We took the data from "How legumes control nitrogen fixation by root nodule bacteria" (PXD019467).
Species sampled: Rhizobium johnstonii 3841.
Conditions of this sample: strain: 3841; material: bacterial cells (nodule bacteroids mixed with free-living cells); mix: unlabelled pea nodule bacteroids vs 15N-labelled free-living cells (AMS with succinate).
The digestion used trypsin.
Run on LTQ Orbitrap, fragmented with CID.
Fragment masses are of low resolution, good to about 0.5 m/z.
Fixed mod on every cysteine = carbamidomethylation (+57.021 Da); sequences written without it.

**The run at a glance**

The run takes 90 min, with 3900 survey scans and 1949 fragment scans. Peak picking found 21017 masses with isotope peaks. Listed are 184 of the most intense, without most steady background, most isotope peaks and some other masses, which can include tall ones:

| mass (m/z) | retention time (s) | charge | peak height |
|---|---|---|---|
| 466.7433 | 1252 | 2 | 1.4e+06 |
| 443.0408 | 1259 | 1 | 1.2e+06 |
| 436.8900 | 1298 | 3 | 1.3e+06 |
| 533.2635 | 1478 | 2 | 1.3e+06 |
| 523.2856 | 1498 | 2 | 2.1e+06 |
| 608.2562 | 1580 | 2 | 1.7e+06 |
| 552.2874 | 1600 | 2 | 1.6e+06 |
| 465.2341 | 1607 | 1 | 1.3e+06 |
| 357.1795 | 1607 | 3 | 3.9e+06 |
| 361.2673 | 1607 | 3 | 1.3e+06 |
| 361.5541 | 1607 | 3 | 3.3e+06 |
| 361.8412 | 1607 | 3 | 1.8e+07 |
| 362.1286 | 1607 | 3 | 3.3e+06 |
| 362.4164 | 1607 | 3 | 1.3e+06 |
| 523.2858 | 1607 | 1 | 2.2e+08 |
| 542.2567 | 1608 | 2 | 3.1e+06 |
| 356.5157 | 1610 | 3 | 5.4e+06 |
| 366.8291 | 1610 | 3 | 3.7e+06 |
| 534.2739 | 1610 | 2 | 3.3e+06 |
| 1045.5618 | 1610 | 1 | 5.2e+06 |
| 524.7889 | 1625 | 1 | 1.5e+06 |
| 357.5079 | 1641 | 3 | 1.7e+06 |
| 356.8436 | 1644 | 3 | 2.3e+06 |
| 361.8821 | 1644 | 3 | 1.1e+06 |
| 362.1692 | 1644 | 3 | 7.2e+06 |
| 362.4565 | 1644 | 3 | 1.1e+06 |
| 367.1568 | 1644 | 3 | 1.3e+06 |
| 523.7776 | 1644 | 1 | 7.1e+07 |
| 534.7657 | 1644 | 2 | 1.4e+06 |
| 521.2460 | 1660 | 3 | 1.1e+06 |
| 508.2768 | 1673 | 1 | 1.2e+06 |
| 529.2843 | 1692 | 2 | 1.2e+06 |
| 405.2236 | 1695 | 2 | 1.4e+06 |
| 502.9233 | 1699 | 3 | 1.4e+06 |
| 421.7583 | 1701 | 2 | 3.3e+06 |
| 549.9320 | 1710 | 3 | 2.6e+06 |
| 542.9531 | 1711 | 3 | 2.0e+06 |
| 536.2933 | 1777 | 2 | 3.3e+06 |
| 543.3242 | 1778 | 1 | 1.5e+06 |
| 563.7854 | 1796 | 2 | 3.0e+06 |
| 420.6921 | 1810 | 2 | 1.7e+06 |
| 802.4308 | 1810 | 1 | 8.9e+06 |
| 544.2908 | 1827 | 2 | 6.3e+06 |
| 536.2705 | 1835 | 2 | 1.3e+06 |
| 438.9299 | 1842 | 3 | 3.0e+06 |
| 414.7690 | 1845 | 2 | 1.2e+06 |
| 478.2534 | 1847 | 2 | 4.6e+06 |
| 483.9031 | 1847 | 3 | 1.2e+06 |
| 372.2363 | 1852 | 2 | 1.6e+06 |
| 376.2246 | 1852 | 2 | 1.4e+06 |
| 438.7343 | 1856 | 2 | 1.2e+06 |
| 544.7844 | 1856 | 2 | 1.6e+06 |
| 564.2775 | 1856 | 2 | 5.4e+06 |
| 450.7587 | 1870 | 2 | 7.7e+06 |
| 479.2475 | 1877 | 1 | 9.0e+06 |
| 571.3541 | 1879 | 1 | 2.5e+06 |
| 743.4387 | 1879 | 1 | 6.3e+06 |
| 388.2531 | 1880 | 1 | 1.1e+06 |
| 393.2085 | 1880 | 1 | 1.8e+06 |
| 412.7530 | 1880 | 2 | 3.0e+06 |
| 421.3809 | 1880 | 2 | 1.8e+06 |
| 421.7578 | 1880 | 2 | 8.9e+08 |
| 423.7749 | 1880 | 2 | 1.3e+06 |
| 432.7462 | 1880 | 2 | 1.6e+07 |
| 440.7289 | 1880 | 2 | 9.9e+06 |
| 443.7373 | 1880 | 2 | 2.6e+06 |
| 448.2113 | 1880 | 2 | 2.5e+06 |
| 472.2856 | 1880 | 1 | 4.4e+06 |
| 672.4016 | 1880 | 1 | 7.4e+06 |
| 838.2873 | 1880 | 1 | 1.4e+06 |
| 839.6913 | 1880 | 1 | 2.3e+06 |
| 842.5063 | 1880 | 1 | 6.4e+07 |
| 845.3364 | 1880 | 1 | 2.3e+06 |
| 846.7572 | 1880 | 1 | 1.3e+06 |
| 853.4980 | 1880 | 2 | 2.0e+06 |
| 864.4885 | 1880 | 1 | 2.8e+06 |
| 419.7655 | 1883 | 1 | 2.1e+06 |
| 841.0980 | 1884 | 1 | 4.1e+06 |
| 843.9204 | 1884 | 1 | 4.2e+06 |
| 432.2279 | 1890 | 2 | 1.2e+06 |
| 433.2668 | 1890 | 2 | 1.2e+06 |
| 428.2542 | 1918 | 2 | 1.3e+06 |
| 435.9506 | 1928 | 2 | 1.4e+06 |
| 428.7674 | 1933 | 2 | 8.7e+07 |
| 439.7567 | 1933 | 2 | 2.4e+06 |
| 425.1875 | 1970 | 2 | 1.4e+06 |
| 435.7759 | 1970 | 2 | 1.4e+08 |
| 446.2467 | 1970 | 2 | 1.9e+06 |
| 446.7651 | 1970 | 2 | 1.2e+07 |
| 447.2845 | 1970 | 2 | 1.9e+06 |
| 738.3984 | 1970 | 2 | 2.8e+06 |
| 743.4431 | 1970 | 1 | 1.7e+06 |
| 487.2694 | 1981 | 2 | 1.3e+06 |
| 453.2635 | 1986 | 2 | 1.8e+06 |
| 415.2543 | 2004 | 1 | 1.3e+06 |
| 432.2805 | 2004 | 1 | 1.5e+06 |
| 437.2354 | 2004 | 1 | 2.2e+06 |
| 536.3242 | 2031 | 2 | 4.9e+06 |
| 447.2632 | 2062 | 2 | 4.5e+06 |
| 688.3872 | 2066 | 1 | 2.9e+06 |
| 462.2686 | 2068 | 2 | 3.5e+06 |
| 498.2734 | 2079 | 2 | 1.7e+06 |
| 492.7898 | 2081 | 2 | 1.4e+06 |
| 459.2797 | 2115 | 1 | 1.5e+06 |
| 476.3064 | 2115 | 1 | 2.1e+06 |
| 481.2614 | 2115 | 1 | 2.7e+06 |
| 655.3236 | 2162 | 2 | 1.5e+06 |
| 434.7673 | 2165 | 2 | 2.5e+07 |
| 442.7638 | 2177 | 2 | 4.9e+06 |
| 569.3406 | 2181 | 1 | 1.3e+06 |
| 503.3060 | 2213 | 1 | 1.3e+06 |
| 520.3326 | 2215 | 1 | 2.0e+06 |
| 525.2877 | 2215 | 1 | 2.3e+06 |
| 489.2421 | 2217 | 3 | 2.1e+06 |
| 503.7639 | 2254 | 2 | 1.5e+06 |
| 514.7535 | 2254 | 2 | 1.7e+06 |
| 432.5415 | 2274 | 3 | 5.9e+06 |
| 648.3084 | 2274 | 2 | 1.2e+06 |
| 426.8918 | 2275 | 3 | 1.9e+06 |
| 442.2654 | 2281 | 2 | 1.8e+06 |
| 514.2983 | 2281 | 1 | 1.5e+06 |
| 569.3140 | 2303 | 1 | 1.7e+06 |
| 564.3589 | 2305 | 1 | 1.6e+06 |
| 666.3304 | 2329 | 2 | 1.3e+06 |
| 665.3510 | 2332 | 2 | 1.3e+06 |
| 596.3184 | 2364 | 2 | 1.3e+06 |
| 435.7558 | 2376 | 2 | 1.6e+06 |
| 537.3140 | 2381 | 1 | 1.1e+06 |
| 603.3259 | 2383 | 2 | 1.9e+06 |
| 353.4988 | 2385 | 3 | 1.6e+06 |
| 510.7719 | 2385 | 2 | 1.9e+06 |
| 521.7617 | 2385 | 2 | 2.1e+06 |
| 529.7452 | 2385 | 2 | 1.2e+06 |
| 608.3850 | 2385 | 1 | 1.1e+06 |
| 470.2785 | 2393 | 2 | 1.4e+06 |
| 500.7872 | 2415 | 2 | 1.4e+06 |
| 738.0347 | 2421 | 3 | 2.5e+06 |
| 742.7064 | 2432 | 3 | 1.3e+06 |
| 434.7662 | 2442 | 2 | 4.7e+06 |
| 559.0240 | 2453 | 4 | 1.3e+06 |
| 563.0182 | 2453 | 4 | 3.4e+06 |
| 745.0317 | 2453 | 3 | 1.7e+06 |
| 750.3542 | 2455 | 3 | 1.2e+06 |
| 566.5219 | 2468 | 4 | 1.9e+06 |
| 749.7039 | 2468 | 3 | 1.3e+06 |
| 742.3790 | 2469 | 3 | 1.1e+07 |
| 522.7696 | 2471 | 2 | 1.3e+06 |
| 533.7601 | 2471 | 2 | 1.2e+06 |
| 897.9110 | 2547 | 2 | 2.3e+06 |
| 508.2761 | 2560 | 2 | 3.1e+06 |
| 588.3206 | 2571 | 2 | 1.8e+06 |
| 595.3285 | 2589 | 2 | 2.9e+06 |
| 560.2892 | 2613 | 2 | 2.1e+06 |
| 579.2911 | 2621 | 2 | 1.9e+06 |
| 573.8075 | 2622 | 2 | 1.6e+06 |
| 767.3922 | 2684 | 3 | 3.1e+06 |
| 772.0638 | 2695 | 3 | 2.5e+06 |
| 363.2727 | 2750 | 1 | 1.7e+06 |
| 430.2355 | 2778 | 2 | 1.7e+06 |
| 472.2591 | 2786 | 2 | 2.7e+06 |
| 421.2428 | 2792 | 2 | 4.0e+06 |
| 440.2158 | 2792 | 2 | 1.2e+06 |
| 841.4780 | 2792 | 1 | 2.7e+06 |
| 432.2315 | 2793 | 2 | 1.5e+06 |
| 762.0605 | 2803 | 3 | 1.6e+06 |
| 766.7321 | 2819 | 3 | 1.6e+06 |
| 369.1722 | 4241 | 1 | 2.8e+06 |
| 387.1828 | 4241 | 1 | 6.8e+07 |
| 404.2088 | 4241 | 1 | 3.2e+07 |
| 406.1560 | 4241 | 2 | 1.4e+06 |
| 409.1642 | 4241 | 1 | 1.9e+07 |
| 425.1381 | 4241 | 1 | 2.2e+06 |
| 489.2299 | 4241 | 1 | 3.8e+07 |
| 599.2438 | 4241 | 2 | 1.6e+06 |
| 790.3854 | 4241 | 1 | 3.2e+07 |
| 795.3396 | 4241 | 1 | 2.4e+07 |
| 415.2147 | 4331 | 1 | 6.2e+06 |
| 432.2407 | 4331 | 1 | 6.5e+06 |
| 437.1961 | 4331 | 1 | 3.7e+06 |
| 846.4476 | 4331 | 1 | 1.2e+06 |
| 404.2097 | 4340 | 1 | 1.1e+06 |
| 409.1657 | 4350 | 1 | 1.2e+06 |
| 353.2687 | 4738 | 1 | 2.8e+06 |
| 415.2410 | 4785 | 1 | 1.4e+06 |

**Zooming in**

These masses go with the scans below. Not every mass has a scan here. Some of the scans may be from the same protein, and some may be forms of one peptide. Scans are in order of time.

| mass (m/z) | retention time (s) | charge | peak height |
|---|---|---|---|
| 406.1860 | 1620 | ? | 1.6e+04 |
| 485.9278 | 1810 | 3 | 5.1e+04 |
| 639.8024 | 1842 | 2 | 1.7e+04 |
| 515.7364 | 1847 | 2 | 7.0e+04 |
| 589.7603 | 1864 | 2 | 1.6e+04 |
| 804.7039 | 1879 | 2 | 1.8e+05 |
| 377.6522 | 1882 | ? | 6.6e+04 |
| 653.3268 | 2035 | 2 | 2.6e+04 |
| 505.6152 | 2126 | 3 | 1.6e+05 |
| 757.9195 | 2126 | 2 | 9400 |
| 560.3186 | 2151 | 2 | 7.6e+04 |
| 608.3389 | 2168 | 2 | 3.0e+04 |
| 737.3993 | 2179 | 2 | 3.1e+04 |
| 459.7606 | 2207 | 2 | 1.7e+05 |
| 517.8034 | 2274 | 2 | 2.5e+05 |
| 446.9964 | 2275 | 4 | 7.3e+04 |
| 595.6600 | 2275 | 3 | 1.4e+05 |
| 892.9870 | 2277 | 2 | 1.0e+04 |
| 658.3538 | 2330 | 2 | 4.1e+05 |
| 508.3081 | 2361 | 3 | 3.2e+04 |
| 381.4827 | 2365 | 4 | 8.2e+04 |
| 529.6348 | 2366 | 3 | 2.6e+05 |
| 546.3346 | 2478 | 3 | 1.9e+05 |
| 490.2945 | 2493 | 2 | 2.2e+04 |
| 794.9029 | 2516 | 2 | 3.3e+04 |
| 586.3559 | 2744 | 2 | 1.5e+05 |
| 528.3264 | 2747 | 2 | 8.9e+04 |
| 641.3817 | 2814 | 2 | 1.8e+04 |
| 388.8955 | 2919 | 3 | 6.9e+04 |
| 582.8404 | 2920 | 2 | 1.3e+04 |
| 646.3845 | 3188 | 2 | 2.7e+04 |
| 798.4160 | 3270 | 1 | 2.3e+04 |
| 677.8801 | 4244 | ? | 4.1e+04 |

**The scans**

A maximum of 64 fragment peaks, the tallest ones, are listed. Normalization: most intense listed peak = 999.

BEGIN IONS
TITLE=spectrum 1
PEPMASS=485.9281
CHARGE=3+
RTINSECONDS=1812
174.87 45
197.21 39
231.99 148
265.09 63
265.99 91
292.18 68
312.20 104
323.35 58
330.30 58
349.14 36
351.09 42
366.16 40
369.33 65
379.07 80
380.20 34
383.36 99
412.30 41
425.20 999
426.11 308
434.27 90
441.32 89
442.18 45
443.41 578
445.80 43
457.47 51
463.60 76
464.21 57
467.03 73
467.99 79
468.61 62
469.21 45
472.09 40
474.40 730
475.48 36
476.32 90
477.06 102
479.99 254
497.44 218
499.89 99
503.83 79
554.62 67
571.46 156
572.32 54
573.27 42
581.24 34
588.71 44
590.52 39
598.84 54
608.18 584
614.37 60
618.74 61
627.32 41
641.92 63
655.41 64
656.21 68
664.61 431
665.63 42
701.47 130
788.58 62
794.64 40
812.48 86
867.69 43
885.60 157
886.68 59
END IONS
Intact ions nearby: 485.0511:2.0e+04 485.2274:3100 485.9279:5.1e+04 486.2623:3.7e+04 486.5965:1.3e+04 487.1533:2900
Ranking:
#1 KLSEIPSGFNAHR (0.99)
From: 2-oxoglutarate dehydrogenase E1 component (sucA, Q1MAW4)
Fragment matches: 312.20 [y2 +HR] | 383.36 [y3 +A] | 497.44 [y4 +N] | 701.47 [y6 +GF] | 788.58 [y7 +S] | 885.60 [y8 +P] | 443.41 [y8++] | 499.89 [y9++ +I] | 608.18 [y11++ +SE] | 664.61 [y12++ +L] | 571.46 [b5] | 812.48 [b8 +PSG] | 434.27 [y8-H2O++] | 441.32 [b4-NH3] | 572.32 [b5 13C] | 886.68 [y8 13C]

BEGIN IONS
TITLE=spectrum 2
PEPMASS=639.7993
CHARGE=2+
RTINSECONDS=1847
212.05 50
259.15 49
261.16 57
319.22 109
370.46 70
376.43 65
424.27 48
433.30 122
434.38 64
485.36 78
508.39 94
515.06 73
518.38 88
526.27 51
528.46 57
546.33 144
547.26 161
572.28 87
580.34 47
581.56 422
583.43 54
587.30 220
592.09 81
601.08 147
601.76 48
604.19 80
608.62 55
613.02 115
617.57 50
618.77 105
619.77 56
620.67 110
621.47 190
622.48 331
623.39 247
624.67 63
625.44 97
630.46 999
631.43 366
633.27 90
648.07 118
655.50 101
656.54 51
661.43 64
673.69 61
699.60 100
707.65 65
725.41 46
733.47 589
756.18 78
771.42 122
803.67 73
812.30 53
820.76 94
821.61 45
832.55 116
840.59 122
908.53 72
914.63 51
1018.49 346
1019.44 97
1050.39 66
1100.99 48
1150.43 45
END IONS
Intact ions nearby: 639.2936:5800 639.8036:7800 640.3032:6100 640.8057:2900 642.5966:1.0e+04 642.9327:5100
Ranking:
#1 IFDAVDANNDGK (0.99)
From: EF-hand domain-containing protein (RL2272, Q1MH03)
Fragment matches: 319.22 [y3 +DGK] | 433.30 [y4 +N] | 547.26 [y5 +N] | 733.47 [y7 +DA] | 832.55 [y8 +V] | 1018.49 [y10 +DA] | 583.43 [y11++ +F] | 261.16 [b2 +IF] | 546.33 [b5 +DAV] | 661.43 [b6 +D] | 528.46 [b5-H2O] | 518.38 [a5] | 630.46 [precursor-H2O++] | 1019.44 [y10 13C]

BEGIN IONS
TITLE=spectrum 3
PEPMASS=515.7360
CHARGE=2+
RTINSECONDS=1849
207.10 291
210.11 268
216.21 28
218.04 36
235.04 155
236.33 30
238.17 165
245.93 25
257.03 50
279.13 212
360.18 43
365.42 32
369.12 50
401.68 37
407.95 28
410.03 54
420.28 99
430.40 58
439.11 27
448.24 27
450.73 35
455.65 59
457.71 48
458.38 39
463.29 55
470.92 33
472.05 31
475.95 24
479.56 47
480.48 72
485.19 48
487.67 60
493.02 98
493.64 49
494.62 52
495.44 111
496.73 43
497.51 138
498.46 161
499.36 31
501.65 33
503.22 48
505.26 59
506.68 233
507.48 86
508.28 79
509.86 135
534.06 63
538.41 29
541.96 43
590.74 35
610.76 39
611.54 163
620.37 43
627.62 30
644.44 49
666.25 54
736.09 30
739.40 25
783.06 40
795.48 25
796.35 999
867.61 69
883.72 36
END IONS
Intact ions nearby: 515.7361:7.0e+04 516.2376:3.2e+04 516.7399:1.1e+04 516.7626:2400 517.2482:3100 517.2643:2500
Ranking:
#1 YAGQMDFAK (0.99)
From: GatB/Yqey family protein (RL3410, Q1MDS9)
Fragment matches: 365.42 [y3 +FAK] | 480.48 [y4 +D] | 611.54 [y5 +M] | 739.40 [y6 +Q] | 796.35 [y7 +G] | 235.04 [b2 +YA] | 420.28 [b4 +GQ] | 666.25 [b6 +MD] | 463.29 [y4-NH3] | 795.48 [b7-H2O] | 207.10 [a2] | 506.68 [precursor-H2O++]

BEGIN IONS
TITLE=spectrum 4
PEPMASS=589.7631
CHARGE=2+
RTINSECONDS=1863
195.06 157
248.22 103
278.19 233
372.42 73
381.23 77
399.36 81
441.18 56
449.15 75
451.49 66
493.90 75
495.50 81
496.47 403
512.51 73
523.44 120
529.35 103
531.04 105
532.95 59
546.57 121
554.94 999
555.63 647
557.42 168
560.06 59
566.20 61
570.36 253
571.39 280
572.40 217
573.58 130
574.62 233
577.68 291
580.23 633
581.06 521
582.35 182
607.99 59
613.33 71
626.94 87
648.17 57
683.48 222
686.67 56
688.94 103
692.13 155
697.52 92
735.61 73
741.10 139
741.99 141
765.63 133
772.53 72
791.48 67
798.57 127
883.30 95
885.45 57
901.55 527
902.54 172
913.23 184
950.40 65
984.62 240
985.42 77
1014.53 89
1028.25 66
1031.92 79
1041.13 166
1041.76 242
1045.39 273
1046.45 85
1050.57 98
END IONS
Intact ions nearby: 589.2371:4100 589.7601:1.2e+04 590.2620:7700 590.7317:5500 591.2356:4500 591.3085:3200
Ranking:
#1 HGADDYLEMK (0.99)
From: Succinate-semialdehyde dehydrogenase [NAD(P)+] (gabD2, Q1MN63)
Fragment matches: 278.19 [y2 +MK] | 683.48 [y5 +YLE] | 798.57 [y6 +D] | 984.62 [y8 +AD] | 1041.76 [y9 +G] | 195.06 [b2 +HG] | 381.23 [b4 +AD] | 496.47 [b5 +D] | 772.53 [b7 +YL] | 901.55 [b8 +E] | 248.22 [b3-H2O] | 1014.53 [b9-H2O] | 902.54 [b8 13C] | 985.42 [y8 13C]

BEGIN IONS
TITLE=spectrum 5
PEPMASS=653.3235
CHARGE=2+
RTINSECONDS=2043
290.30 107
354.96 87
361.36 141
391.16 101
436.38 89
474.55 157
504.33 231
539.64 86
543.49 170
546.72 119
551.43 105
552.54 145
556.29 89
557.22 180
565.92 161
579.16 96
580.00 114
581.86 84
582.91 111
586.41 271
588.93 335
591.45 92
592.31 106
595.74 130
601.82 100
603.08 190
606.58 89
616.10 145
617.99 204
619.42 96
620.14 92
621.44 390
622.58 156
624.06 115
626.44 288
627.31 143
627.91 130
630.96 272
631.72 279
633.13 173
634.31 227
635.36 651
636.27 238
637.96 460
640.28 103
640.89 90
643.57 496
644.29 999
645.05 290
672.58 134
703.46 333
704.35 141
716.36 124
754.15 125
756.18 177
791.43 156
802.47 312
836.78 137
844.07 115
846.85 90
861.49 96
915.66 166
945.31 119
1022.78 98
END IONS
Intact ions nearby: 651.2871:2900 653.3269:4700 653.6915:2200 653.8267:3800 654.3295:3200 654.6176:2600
Ranking:
#1 M(ox)NEIVTQIADR (0.95)
From: DUF937 domain-containing protein (RL1312, Q1MJQ1)
Fragment matches: 290.30 [y2 +DR] | 361.36 [y3 +A] | 474.55 [y4 +I] | 703.46 [y6 +TQ] | 802.47 [y7 +V] | 915.66 [y8 +I] | 580.00 [y10++ +NE] | 391.16 [b3 +M(ox)NE] | 504.33 [b4 +I] | 586.41 [b5-NH3] | 644.29 [precursor-H2O++]

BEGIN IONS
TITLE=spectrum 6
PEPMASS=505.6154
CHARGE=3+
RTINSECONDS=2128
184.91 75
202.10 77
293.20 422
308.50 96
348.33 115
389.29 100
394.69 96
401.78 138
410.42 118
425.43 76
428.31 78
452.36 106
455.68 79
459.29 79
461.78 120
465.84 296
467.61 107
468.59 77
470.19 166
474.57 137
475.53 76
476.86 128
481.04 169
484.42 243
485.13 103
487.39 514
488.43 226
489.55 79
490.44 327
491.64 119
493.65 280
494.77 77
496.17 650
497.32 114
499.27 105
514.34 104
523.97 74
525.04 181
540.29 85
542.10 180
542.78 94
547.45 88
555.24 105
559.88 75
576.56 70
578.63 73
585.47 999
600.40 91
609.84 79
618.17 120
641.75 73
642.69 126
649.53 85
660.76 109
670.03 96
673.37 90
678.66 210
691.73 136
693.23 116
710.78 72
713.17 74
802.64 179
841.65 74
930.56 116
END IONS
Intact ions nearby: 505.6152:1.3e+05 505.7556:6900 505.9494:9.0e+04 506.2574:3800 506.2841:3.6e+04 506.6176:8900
Ranking:
#1 AKEAFLAAQPELAR (0.90)
From: Small ribosomal subunit protein bS20 (rpsT, Q1MMD7)
Fragment matches: 585.47 [y5] | 293.20 [y5++] | 428.31 [y8++ +AAQ] | 485.13 [y9++ +L] | 547.45 [b5] | 802.64 [b8 +LAA] | 401.78 [b8++] | 930.56 [b9 +Q] | 465.84 [b9++] | 514.34 [b10++ +P]

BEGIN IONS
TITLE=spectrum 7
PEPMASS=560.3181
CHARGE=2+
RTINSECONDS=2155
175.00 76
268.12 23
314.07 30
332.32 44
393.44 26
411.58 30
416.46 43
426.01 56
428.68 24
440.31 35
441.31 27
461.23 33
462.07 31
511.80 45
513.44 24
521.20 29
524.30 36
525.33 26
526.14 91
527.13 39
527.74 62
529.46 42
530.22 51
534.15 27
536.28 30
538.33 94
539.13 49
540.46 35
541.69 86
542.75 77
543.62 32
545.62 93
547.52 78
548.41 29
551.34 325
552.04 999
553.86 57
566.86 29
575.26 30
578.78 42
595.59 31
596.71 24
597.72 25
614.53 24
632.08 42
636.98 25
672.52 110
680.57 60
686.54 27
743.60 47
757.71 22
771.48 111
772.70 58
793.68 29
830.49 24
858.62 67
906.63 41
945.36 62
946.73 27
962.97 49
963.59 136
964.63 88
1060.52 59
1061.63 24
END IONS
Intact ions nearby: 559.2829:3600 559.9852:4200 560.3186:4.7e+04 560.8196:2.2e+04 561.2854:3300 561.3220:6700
Ranking:
#1 RGLLTMVSSR (0.99)
From: Small ribosomal subunit protein uS15 (rpsO, Q1MN43)
Fragment matches: 680.57 [y6] | 906.63 [y8 +LL] | 963.59 [y9 +G] | 440.31 [b4] | 541.69 [b5 +T] | 672.52 [b6 +M] | 771.48 [b7 +V] | 858.62 [b8 +S] | 551.34 [precursor-H2O++] | 964.63 [y9 13C]

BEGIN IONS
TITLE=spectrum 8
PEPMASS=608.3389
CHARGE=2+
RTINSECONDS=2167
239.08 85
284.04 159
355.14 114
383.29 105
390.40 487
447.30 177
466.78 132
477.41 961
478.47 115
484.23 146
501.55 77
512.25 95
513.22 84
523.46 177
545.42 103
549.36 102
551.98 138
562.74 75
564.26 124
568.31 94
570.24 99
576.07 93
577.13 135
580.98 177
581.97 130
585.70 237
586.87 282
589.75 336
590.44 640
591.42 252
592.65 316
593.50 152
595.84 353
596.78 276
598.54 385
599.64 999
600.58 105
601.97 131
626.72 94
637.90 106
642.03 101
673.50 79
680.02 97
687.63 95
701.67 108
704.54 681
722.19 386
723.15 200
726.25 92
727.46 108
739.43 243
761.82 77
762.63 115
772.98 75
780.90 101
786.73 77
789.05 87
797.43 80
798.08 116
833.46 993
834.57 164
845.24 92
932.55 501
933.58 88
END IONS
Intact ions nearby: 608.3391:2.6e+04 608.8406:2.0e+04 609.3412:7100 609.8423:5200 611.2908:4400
Ranking:
#1 IGLVENLSSQR (0.98)
From: Fe-S metabolism associated domain-containing protein (RL1380, Q1MJI3)
Fragment matches: 390.40 [y3 +SQR] | 477.41 [y4 +S] | 590.44 [y5 +L] | 704.54 [y6 +N] | 833.46 [y7 +E] | 932.55 [y8 +V] | 466.78 [y8++] | 523.46 [y9++ +L] | 551.98 [y10++ +G] | 383.29 [b4] | 512.25 [b5 +E] | 739.43 [b7 +NL] | 599.64 [precursor-H2O++] | 478.47 [y4 13C] | 591.42 [y5 13C] | 834.57 [y7 13C] | 933.58 [y8 13C]

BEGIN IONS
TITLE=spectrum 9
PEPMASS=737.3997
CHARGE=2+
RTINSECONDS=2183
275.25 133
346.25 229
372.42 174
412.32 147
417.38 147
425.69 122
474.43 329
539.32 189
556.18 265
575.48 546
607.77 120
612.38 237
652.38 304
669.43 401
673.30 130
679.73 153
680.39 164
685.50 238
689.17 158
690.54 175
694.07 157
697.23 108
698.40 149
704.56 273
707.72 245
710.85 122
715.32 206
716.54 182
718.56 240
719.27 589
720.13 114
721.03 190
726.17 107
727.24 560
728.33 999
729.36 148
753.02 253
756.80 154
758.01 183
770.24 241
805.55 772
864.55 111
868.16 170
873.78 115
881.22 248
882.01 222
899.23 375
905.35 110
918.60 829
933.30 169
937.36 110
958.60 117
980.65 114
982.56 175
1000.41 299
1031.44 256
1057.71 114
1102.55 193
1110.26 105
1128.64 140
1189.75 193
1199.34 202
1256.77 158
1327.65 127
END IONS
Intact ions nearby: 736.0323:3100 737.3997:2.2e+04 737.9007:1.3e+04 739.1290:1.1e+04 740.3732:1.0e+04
Ranking:
#1 ANVSAIITETGAAGAK (0.99)
From: GatB/Yqey family protein (RL3410, Q1MDS9)
Fragment matches: 275.25 [y3 +GAK] | 346.25 [y4 +A] | 417.38 [y5 +A] | 474.43 [y6 +G] | 575.48 [y7 +T] | 704.56 [y8 +E] | 805.55 [y9 +T] | 918.60 [y10 +I] | 1031.44 [y11 +I] | 1102.55 [y12 +A] | 1189.75 [y13 +S] | 372.42 [b4] | 556.18 [b6 +AI] | 669.43 [b7 +I] | 899.23 [b9 +TE] | 1000.41 [b10 +T] | 1057.71 [b11 +G] | 1128.64 [b12 +A] | 1256.77 [b14 +AG] | 1327.65 [b15 +A] | 539.32 [b6-NH3] | 652.38 [b7-NH3] | 982.56 [b10-H2O] | 728.33 [precursor-H2O++]

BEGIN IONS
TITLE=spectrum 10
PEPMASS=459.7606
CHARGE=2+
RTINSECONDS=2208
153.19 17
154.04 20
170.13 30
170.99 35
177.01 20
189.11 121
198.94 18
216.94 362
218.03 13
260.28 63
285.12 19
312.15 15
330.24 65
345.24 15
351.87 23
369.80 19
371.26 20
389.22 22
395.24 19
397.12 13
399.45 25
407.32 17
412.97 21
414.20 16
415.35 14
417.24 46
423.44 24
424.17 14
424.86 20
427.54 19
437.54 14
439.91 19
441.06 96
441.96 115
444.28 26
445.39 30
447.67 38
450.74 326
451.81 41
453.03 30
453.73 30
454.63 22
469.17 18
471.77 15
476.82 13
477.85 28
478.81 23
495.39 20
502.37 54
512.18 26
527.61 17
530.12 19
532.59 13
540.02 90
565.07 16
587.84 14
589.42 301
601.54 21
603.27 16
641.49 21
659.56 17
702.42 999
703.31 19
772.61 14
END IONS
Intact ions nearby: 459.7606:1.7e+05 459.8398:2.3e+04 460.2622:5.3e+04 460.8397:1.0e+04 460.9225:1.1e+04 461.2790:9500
Ranking:
#1 SELSIELK (0.98)
From: Small ribosomal subunit protein uS8 (rpsH, Q1MIC7)
Fragment matches: 260.28 [y2 +LK] | 589.42 [y5 +SIE] | 702.42 [y6 +L] | 351.87 [y6++] | 216.94 [b2 +SE] | 330.24 [b3 +L] | 417.24 [b4 +S] | 641.49 [b6-H2O] | 189.11 [a2] | 450.74 [precursor-H2O++] | 703.31 [y6 13C]

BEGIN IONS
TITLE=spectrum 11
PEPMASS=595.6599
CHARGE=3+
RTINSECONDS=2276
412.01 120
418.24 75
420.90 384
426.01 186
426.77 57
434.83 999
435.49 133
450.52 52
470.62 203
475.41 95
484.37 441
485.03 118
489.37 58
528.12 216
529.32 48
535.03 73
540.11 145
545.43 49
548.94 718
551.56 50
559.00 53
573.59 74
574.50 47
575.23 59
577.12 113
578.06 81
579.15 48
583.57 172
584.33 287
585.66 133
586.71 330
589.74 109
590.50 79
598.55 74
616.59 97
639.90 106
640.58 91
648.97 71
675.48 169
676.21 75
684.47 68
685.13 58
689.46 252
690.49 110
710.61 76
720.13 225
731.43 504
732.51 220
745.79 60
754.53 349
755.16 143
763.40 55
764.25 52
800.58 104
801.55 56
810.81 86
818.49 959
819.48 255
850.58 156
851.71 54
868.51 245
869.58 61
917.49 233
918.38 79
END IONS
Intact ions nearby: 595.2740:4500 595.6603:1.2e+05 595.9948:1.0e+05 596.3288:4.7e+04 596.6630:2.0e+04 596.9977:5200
Ranking:
#1 RFQLADHVEVTAASLK (0.99)
From: Heat shock protein A (ibpA, Q1MBV5)
Fragment matches: 418.24 [y4] | 489.37 [y5 +A] | 689.46 [y7 +VT] | 818.49 [y8 +E] | 917.49 [y9 +V] | 528.12 [y10++ +H] | 585.66 [y11++ +D] | 545.43 [b4] | 731.43 [b6 +AD] | 868.51 [b7 +H] | 434.83 [b7++] | 484.37 [b8++ +V] | 548.94 [b9++ +E] | 648.97 [b11++ +VT] | 684.47 [b12++ +A] | 720.13 [b13++ +A] | 763.40 [b14++ +S] | 475.41 [b8-H2O++] | 639.90 [b11-H2O++] | 675.48 [b12-H2O++] | 754.53 [b14-H2O++] | 690.49 [y7 13C] | 732.51 [b6 13C] | 819.48 [y8 13C] | 869.58 [b7 13C] | 918.38 [y9 13C]

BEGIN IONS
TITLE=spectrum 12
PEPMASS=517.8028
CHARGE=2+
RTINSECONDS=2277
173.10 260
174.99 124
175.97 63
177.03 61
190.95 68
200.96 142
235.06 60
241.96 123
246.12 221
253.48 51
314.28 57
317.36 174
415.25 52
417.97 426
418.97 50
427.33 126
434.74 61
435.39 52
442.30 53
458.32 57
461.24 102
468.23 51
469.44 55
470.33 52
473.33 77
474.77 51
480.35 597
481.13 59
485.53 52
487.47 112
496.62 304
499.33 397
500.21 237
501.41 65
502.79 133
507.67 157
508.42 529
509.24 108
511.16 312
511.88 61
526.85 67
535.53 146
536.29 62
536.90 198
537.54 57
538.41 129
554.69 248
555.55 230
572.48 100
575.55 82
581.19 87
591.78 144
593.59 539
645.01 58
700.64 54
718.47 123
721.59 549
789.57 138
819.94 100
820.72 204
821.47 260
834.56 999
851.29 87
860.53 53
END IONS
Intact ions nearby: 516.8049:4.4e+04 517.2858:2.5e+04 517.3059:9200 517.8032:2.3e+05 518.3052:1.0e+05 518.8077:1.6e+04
Ranking:
#1 TVLQLYAAR (0.99)
From: 2-oxoglutarate dehydrogenase E1 component (sucA, Q1MAW4)
Fragment matches: 174.99 [y1 +R] | 246.12 [y2 +A] | 317.36 [y3 +A] | 480.35 [y4 +Y] | 593.59 [y5 +L] | 721.59 [y6 +Q] | 834.56 [y7 +L] | 417.97 [y7++] | 314.28 [b3 +TVL] | 442.30 [b4 +Q] | 718.47 [b6 +LY] | 789.57 [b7 +A] | 860.53 [b8 +A] | 538.41 [b5-NH3] | 700.64 [b6-H2O] | 173.10 [a2] | 508.42 [precursor-H2O++]

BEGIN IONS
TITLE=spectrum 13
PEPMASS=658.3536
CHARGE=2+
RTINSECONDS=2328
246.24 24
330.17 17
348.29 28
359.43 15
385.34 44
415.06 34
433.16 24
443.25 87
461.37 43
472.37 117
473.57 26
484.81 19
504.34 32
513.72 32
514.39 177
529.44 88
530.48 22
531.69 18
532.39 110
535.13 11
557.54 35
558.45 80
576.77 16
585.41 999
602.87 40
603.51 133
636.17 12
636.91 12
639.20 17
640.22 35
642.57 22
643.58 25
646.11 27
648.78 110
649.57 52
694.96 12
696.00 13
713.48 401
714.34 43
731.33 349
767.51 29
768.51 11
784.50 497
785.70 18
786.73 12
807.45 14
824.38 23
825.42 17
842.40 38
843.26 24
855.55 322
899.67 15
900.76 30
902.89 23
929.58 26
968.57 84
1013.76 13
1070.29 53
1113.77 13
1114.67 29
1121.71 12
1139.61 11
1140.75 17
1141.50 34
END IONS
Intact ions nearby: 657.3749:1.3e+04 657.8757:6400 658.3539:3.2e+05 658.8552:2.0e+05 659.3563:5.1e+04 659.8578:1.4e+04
Relative to scan 6, the neutral mass is about 199.13 Da lighter. The peaks in common include scan 6's y5. Shifted by that mass: that scan's b5 to 348.29 (b3 here), b8 to 603.51 (b6 here), b9 to 731.33 (b7 here).
Ranking:
#1 EAFLAAQPELAR (0.99)
From: Small ribosomal subunit protein bS20 (rpsT, Q1MMD7)
Fragment matches: 246.24 [y2 +AR] | 585.41 [y5 +PEL] | 713.48 [y6 +Q] | 784.50 [y7 +A] | 855.55 [y8 +A] | 968.57 [y9 +L] | 558.45 [y10++ +F] | 348.29 [b3 +EAF] | 461.37 [b4 +L] | 532.39 [b5 +A] | 603.51 [b6 +A] | 731.33 [b7 +Q] | 1141.50 [b11] | 767.51 [y7-NH3] | 443.25 [b4-H2O] | 514.39 [b5-H2O] | 433.16 [a4] | 504.34 [a5] | 929.58 [a9] | 768.51 [y7-NH3 13C]

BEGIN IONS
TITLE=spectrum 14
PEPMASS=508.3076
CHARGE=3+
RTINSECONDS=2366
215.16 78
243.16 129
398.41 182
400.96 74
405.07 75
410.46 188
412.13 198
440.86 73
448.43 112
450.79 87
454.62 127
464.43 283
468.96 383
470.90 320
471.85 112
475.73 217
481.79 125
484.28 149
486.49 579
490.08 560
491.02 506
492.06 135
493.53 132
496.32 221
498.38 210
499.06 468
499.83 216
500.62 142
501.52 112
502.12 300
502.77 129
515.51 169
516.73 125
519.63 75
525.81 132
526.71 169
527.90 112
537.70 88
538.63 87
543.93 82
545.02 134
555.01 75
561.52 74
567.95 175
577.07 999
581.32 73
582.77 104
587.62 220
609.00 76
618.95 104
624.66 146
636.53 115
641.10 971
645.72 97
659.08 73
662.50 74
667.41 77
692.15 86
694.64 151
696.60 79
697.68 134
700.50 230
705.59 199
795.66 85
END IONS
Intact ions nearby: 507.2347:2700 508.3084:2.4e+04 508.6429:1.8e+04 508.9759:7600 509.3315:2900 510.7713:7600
Ranking:
#1 IEKPFAHLTIVVR (0.98)
From: Large ribosomal subunit protein uL22 (rplV, Q1MID6)
Fragment matches: 486.49 [y4] | 587.62 [y5 +T] | 700.50 [y6 +L] | 577.07 [y10++] | 641.10 [y11++ +K] | 705.59 [y12++ +E] | 470.90 [y12+++] | 243.16 [b2 +IE] | 468.96 [b8++] | 696.60 [y12-H2O++] | 215.16 [a2]

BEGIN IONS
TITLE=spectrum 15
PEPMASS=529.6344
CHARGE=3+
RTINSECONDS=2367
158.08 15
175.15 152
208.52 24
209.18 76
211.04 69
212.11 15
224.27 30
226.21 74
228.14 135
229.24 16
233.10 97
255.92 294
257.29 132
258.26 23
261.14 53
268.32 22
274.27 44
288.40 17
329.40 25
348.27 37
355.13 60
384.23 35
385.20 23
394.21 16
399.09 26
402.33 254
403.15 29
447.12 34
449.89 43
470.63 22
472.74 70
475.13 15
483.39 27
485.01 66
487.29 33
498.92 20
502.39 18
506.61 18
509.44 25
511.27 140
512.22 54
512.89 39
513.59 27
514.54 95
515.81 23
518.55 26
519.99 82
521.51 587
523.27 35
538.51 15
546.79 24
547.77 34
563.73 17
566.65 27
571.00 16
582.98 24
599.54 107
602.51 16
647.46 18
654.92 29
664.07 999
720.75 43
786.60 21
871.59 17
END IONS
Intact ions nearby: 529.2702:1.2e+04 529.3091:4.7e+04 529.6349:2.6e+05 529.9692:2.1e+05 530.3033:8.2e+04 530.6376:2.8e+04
Ranking:
#1 FIEGIRPDLVGSGVK (0.95)
From: Nitrogenase protein alpha chain (nifD, Q1M7Z3)
Fragment matches: 514.54 [y10++] | 664.07 [y13++ +EGI] | 261.14 [b2 +FI] | 521.51 [b9++] | 228.14 [y2-H2O] | 233.10 [a2] | 599.54 [y12++ or b11++]

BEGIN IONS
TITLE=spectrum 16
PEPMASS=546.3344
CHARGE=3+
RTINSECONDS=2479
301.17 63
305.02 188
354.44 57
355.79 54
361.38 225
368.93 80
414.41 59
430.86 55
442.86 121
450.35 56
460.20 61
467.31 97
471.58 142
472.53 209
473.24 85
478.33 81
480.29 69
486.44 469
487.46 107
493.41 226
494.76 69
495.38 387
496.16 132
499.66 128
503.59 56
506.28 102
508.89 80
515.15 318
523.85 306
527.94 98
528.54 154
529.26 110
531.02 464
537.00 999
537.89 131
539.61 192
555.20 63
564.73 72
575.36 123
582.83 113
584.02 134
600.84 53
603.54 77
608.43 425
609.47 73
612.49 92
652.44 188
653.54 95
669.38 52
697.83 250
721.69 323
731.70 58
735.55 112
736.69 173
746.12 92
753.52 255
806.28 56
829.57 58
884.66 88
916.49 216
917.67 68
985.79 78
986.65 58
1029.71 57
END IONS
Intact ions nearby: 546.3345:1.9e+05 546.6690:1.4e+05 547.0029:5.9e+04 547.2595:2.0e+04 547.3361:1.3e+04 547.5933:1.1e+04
Ranking:
#1 RVVIALTYIHGIGPK (0.99)
From: Small ribosomal subunit protein uS13 (rpsM, Q1MIB9)
Fragment matches: 301.17 [y3 +GPK] | 414.41 [y4 +I] | 471.58 [y5 +G] | 608.43 [y6 +H] | 305.02 [y6++] | 721.69 [y7 +I] | 361.38 [y7++] | 884.66 [y8 +Y] | 442.86 [y8++] | 985.79 [y9 +T] | 493.41 [y9++] | 539.61 [b5] | 652.44 [b6 +L] | 753.52 [b7 +T] | 916.49 [b8 +Y] | 1029.71 [b9 +I] | 515.15 [b9++] | 584.02 [b10++ +H] | 612.49 [b11++ +G] | 697.83 [b13++ +IG] | 746.12 [b14++ +P] | 735.55 [b7-H2O] | 603.54 [b11-H2O++] | 609.47 [y6 13C] | 653.54 [b6 13C] | 917.67 [b8 13C] | 986.65 [y9 13C]

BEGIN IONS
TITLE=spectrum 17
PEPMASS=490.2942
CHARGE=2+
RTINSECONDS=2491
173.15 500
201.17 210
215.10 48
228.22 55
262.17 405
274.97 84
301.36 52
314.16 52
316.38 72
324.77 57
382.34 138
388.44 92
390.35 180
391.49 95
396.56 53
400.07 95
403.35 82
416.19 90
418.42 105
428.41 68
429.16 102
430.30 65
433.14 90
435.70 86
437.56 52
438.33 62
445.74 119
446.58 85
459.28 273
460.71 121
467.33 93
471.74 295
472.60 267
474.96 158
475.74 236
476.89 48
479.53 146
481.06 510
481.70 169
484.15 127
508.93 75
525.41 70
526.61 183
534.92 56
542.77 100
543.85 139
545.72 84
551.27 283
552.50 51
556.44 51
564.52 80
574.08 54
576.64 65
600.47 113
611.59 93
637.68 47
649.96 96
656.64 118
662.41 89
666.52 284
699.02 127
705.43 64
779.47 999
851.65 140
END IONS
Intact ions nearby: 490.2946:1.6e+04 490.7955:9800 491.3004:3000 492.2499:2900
Ranking:
#1 SLLDYLKK (0.98)
From: Small ribosomal subunit protein uS15 (rpsO, Q1MN43)
Fragment matches: 388.44 [y3 +LKK] | 551.27 [y4 +Y] | 666.52 [y5 +D] | 779.47 [y6 +L] | 390.35 [y6++] | 201.17 [b2 +SL] | 314.16 [b3 +L] | 429.16 [b4 +D] | 705.43 [b6 +YL] | 173.15 [a2] | 481.06 [precursor-H2O++]

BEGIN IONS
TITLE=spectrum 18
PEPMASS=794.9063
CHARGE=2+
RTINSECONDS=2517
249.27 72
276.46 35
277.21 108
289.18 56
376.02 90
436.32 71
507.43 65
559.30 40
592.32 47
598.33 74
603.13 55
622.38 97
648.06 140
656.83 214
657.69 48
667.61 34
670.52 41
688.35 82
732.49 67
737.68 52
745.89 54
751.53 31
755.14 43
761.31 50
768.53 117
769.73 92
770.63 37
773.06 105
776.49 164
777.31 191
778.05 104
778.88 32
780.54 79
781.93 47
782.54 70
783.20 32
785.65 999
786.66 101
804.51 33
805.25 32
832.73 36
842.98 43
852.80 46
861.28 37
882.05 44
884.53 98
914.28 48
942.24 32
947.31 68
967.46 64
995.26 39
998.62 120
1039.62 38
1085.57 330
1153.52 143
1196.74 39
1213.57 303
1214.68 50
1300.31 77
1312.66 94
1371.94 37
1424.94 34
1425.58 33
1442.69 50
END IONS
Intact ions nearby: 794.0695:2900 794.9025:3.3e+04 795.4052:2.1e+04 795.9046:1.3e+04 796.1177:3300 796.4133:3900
Ranking:
#1 LYVQSNVYDAFAAK (0.99)
From: Succinate-semialdehyde dehydrogenase [NAD(P)+] (gabD2, Q1MN63)
Fragment matches: 289.18 [y3 +AAK] | 436.32 [y4 +F] | 507.43 [y5 +A] | 622.38 [y6 +D] | 884.53 [y8 +VY] | 998.62 [y9 +N] | 1085.57 [y10 +S] | 1213.57 [y11 +Q] | 1312.66 [y12 +V] | 656.83 [y12++] | 277.21 [b2 +LY] | 804.51 [b7] | 967.46 [b8 +Y] | 1153.52 [b10 +DA] | 1442.69 [b13 +FAA] | 648.06 [y12-H2O++] | 688.35 [b6-NH3] | 249.27 [a2] | 776.49 [a7] | 1214.68 [y11 13C]

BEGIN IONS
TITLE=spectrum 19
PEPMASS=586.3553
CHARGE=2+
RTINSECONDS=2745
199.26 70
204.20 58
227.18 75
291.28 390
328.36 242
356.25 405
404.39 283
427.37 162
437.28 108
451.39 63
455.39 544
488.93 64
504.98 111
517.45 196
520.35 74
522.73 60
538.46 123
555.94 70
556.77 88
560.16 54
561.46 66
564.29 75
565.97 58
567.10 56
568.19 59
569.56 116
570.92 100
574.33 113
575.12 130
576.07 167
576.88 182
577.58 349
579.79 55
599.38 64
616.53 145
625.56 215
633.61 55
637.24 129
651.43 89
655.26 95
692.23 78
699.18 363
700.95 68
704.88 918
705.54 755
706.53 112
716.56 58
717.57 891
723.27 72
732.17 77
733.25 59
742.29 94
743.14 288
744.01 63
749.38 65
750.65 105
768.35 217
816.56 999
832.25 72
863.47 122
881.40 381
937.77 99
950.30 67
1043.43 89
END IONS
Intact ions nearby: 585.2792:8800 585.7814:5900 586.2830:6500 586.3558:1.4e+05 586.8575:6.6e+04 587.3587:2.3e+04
Ranking:
#1 AGGGLVTVLISGK (0.99)
From: Nucleoid-associated protein RL0133 (RL0133, Q1MN30)
Fragment matches: 204.20 [y2 +GK] | 291.28 [y3 +S] | 404.39 [y4 +I] | 517.45 [y5 +L] | 616.53 [y6 +V] | 717.57 [y7 +T] | 816.56 [y8 +V] | 356.25 [b5] | 455.39 [b6 +V] | 437.28 [b6-H2O] | 538.46 [b7-H2O] | 750.65 [b9-H2O] | 328.36 [a5] | 427.37 [a6] | 577.58 [precursor-H2O++]

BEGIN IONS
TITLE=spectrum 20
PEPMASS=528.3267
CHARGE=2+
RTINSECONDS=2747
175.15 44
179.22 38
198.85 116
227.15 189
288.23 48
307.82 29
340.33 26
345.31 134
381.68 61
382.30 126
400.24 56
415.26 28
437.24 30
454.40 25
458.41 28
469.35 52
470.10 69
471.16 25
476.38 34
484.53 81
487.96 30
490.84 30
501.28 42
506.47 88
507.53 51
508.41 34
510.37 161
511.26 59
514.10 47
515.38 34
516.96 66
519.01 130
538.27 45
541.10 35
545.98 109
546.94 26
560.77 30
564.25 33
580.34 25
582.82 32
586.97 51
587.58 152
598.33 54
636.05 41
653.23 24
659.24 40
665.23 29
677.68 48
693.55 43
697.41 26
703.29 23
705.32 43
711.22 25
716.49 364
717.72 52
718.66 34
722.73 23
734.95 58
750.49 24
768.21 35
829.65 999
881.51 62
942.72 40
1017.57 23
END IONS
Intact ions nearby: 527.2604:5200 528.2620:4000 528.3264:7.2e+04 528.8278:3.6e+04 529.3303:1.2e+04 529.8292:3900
Ranking:
#1 ILLEEIGLR (0.99)
From: Nitrogenase protein alpha chain (nifD, Q1M7Z3)
Fragment matches: 175.15 [y1 +R] | 288.23 [y2 +L] | 345.31 [y3 +G] | 458.41 [y4 +I] | 587.58 [y5 +E] | 716.49 [y6 +E] | 829.65 [y7 +L] | 942.72 [y8 +L] | 227.15 [b2 +IL] | 340.33 [b3 +L] | 469.35 [b4 +E] | 598.33 [b5 +E] | 881.51 [b8 +IGL] | 580.34 [b5-H2O] | 693.55 [b6-H2O] | 750.49 [b7-H2O] | 519.01 [precursor-H2O++]

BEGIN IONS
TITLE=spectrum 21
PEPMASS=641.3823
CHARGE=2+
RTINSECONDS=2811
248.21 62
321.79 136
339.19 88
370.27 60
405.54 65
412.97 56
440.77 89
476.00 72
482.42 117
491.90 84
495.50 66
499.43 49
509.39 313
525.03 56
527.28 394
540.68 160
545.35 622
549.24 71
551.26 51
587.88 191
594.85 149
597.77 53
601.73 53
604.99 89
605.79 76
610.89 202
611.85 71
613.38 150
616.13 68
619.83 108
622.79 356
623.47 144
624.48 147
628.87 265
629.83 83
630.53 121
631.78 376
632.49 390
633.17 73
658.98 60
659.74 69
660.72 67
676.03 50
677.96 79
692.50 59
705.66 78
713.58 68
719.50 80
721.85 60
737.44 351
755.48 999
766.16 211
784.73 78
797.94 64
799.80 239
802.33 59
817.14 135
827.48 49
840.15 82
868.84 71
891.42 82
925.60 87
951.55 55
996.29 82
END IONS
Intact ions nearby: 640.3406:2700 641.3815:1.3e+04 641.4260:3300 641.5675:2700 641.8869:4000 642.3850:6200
Ranking:
#1 ALTAGLPIPPGFK (0.99)
From: Nucleoid-associated protein RL0133 (RL0133, Q1MN30)
Fragment matches: 545.35 [y5] | 755.48 [y7 +PI] | 925.60 [y9 +GL] | 624.48 [b7] | 737.44 [b8 +I] | 339.19 [b4-H2O] | 509.39 [b6-H2O] | 719.50 [b8-H2O] | 527.28 [b6 or y5-H2O] | 632.49 [precursor-H2O++]

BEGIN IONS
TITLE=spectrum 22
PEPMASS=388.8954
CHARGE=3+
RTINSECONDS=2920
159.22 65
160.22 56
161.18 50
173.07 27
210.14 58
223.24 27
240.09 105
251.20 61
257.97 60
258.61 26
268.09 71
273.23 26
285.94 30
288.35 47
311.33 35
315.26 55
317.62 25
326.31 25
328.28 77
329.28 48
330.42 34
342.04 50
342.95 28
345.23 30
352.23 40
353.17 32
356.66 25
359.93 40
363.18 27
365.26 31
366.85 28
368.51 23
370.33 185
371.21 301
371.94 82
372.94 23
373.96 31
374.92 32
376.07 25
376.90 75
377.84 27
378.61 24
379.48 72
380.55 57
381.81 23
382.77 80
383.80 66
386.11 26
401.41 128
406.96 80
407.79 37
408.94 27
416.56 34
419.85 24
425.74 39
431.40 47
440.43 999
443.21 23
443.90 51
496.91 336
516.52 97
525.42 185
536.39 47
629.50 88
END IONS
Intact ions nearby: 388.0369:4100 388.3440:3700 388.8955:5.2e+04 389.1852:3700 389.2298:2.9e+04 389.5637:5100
Ranking:
#1 N(deam)GLLHIDLLR (0.99)
From: Heat shock protein A (ibpA, Q1MBV5)
Fragment matches: 288.35 [y2 +LR] | 401.41 [y3 +L] | 516.52 [y4 +D] | 629.50 [y5 +I] | 440.43 [y7++ +LH] | 496.91 [y8++ +L] | 525.42 [y9++ +G] | 173.07 [b2 +N(deam)G] | 536.39 [b5 +LLH] | 382.77 [b7++ +ID]

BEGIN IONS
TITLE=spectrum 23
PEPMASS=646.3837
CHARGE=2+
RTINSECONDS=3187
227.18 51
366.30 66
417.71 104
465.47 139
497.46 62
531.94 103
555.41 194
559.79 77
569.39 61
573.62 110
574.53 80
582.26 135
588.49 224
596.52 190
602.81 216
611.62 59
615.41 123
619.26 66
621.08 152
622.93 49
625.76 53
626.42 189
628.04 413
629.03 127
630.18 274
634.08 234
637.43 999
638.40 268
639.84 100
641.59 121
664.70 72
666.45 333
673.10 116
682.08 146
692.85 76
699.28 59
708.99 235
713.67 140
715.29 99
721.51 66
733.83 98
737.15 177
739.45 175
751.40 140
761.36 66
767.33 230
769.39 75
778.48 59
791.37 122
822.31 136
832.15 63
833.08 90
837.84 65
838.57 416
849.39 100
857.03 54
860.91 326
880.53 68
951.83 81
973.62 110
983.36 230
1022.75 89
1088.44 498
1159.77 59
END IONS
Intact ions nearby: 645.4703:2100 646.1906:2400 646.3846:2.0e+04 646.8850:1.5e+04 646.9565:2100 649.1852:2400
Ranking:
#1 GLVAIVLATYSGK (0.70)
From: Fe-S metabolism associated domain-containing protein (RL1380, Q1MJI3), if the peptide is right
Fragment matches: 555.41 [y5] | 626.42 [y6 +A] | 739.45 [y7 +L] | 951.83 [y9 +IV] | 1022.75 [y10 +A] | 666.45 [b7] | 1088.44 [b11] | 721.51 [y7-H2O] | 838.57 [y8 or b9] | 637.43 [precursor-H2O++]

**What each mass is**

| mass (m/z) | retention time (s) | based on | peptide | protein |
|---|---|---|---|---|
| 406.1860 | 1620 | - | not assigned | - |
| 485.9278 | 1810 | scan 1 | KLSEIPSGFNAHR | sucA |
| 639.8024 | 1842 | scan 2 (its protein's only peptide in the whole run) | IFDAVDANNDGK | EF-hand domain-containing protein (Q1MH03) (rests on one peptide) |
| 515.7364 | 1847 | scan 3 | YAGQMDFAK | GatB/Yqey family protein (Q1MDS9) |
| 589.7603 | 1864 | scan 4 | HGADDYLEMK | gabD2 |
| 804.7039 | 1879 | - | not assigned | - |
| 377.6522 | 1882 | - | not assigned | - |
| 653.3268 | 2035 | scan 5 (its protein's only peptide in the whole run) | M(ox)NEIVTQIADR | DUF937 domain-containing protein (Q1MJQ1) (rests on one peptide) |
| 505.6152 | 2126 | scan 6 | AKEAFLAAQPELAR | rpsT |
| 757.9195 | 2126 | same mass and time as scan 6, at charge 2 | AKEAFLAAQPELAR | rpsT |
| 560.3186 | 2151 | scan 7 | RGLLTMVSSR | rpsO |
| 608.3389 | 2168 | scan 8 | IGLVENLSSQR | Fe-S metabolism associated domain-containing protein (Q1MJI3) |
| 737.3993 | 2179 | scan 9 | ANVSAIITETGAAGAK | GatB/Yqey family protein (Q1MDS9) |
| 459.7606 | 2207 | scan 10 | SELSIELK | rpsH |
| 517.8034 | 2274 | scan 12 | TVLQLYAAR | sucA |
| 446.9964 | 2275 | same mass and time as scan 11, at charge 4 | RFQLADHVEVTAASLK | ibpA |
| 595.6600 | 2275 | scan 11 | RFQLADHVEVTAASLK | ibpA |
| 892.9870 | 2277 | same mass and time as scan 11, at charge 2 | RFQLADHVEVTAASLK | ibpA |
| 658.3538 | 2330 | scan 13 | EAFLAAQPELAR | rpsT |
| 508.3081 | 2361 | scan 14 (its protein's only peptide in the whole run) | IEKPFAHLTIVVR | rplV (rests on one peptide) |
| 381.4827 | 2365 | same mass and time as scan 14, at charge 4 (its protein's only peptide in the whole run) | IEKPFAHLTIVVR | rplV (rests on one peptide) |
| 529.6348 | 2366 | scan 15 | FIEGIRPDLVGSGVK | nifD |
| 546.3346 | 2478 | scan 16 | RVVIALTYIHGIGPK | rpsM |
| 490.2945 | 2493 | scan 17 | SLLDYLKK | rpsO |
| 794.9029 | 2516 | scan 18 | LYVQSNVYDAFAAK | gabD2 |
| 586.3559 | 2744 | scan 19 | AGGGLVTVLISGK | Nucleoid-associated protein RL0133 (Q1MN30) |
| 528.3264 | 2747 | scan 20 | ILLEEIGLR | nifD |
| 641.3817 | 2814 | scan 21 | ALTAGLPIPPGFK | Nucleoid-associated protein RL0133 (Q1MN30) |
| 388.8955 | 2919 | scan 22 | N(deam)GLLHIDLLR | ibpA |
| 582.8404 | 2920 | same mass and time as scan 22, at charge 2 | N(deam)GLLHIDLLR | ibpA |
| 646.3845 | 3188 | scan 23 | GLVAIVLATYSGK (uncertain) | Fe-S metabolism associated domain-containing protein (Q1MJI3), if the peptide is right |
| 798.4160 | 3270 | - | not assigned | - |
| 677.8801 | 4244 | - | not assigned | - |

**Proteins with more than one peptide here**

- Scans 1 and 12: 2 peptides of 2-oxoglutarate dehydrogenase E1 component (sucA, Q1MAW4). These scans cover residues 559-567 and 642-654 of its 1027 residues.
- Scans 3 and 9: 2 peptides of GatB/Yqey family protein (RL3410, Q1MDS9). These scans cover residues 104-119 and 132-140 of its 151 residues.
- Scans 4 and 18: 2 peptides of Succinate-semialdehyde dehydrogenase [NAD(P)+] (gabD2, Q1MN63). These scans cover residues 305-318 and 477-486 of its 493 residues.
- Scans 6 and 13: 2 peptides of Small ribosomal subunit protein bS20 (rpsT, Q1MMD7). These scans cover residues 47-60 of its 92 residues.
- Scans 7 and 17: 2 peptides of Small ribosomal subunit protein uS15 (rpsO, Q1MN43). These scans cover residues 54-63 and 65-72 of its 89 residues.
- Scans 11 and 22: 2 peptides of Heat shock protein A (ibpA, Q1MBV5). These scans cover residues 100-125 of its 156 residues.
- Scans 15 and 20: 2 peptides of Nitrogenase protein alpha chain (nifD, Q1M7Z3). These scans cover residues 248-256 and 420-434 of its 501 residues.
- Scans 19 and 21: 2 peptides of Nucleoid-associated protein RL0133 (RL0133, Q1MN30). These scans cover residues 34-46 and 92-104 of its 107 residues.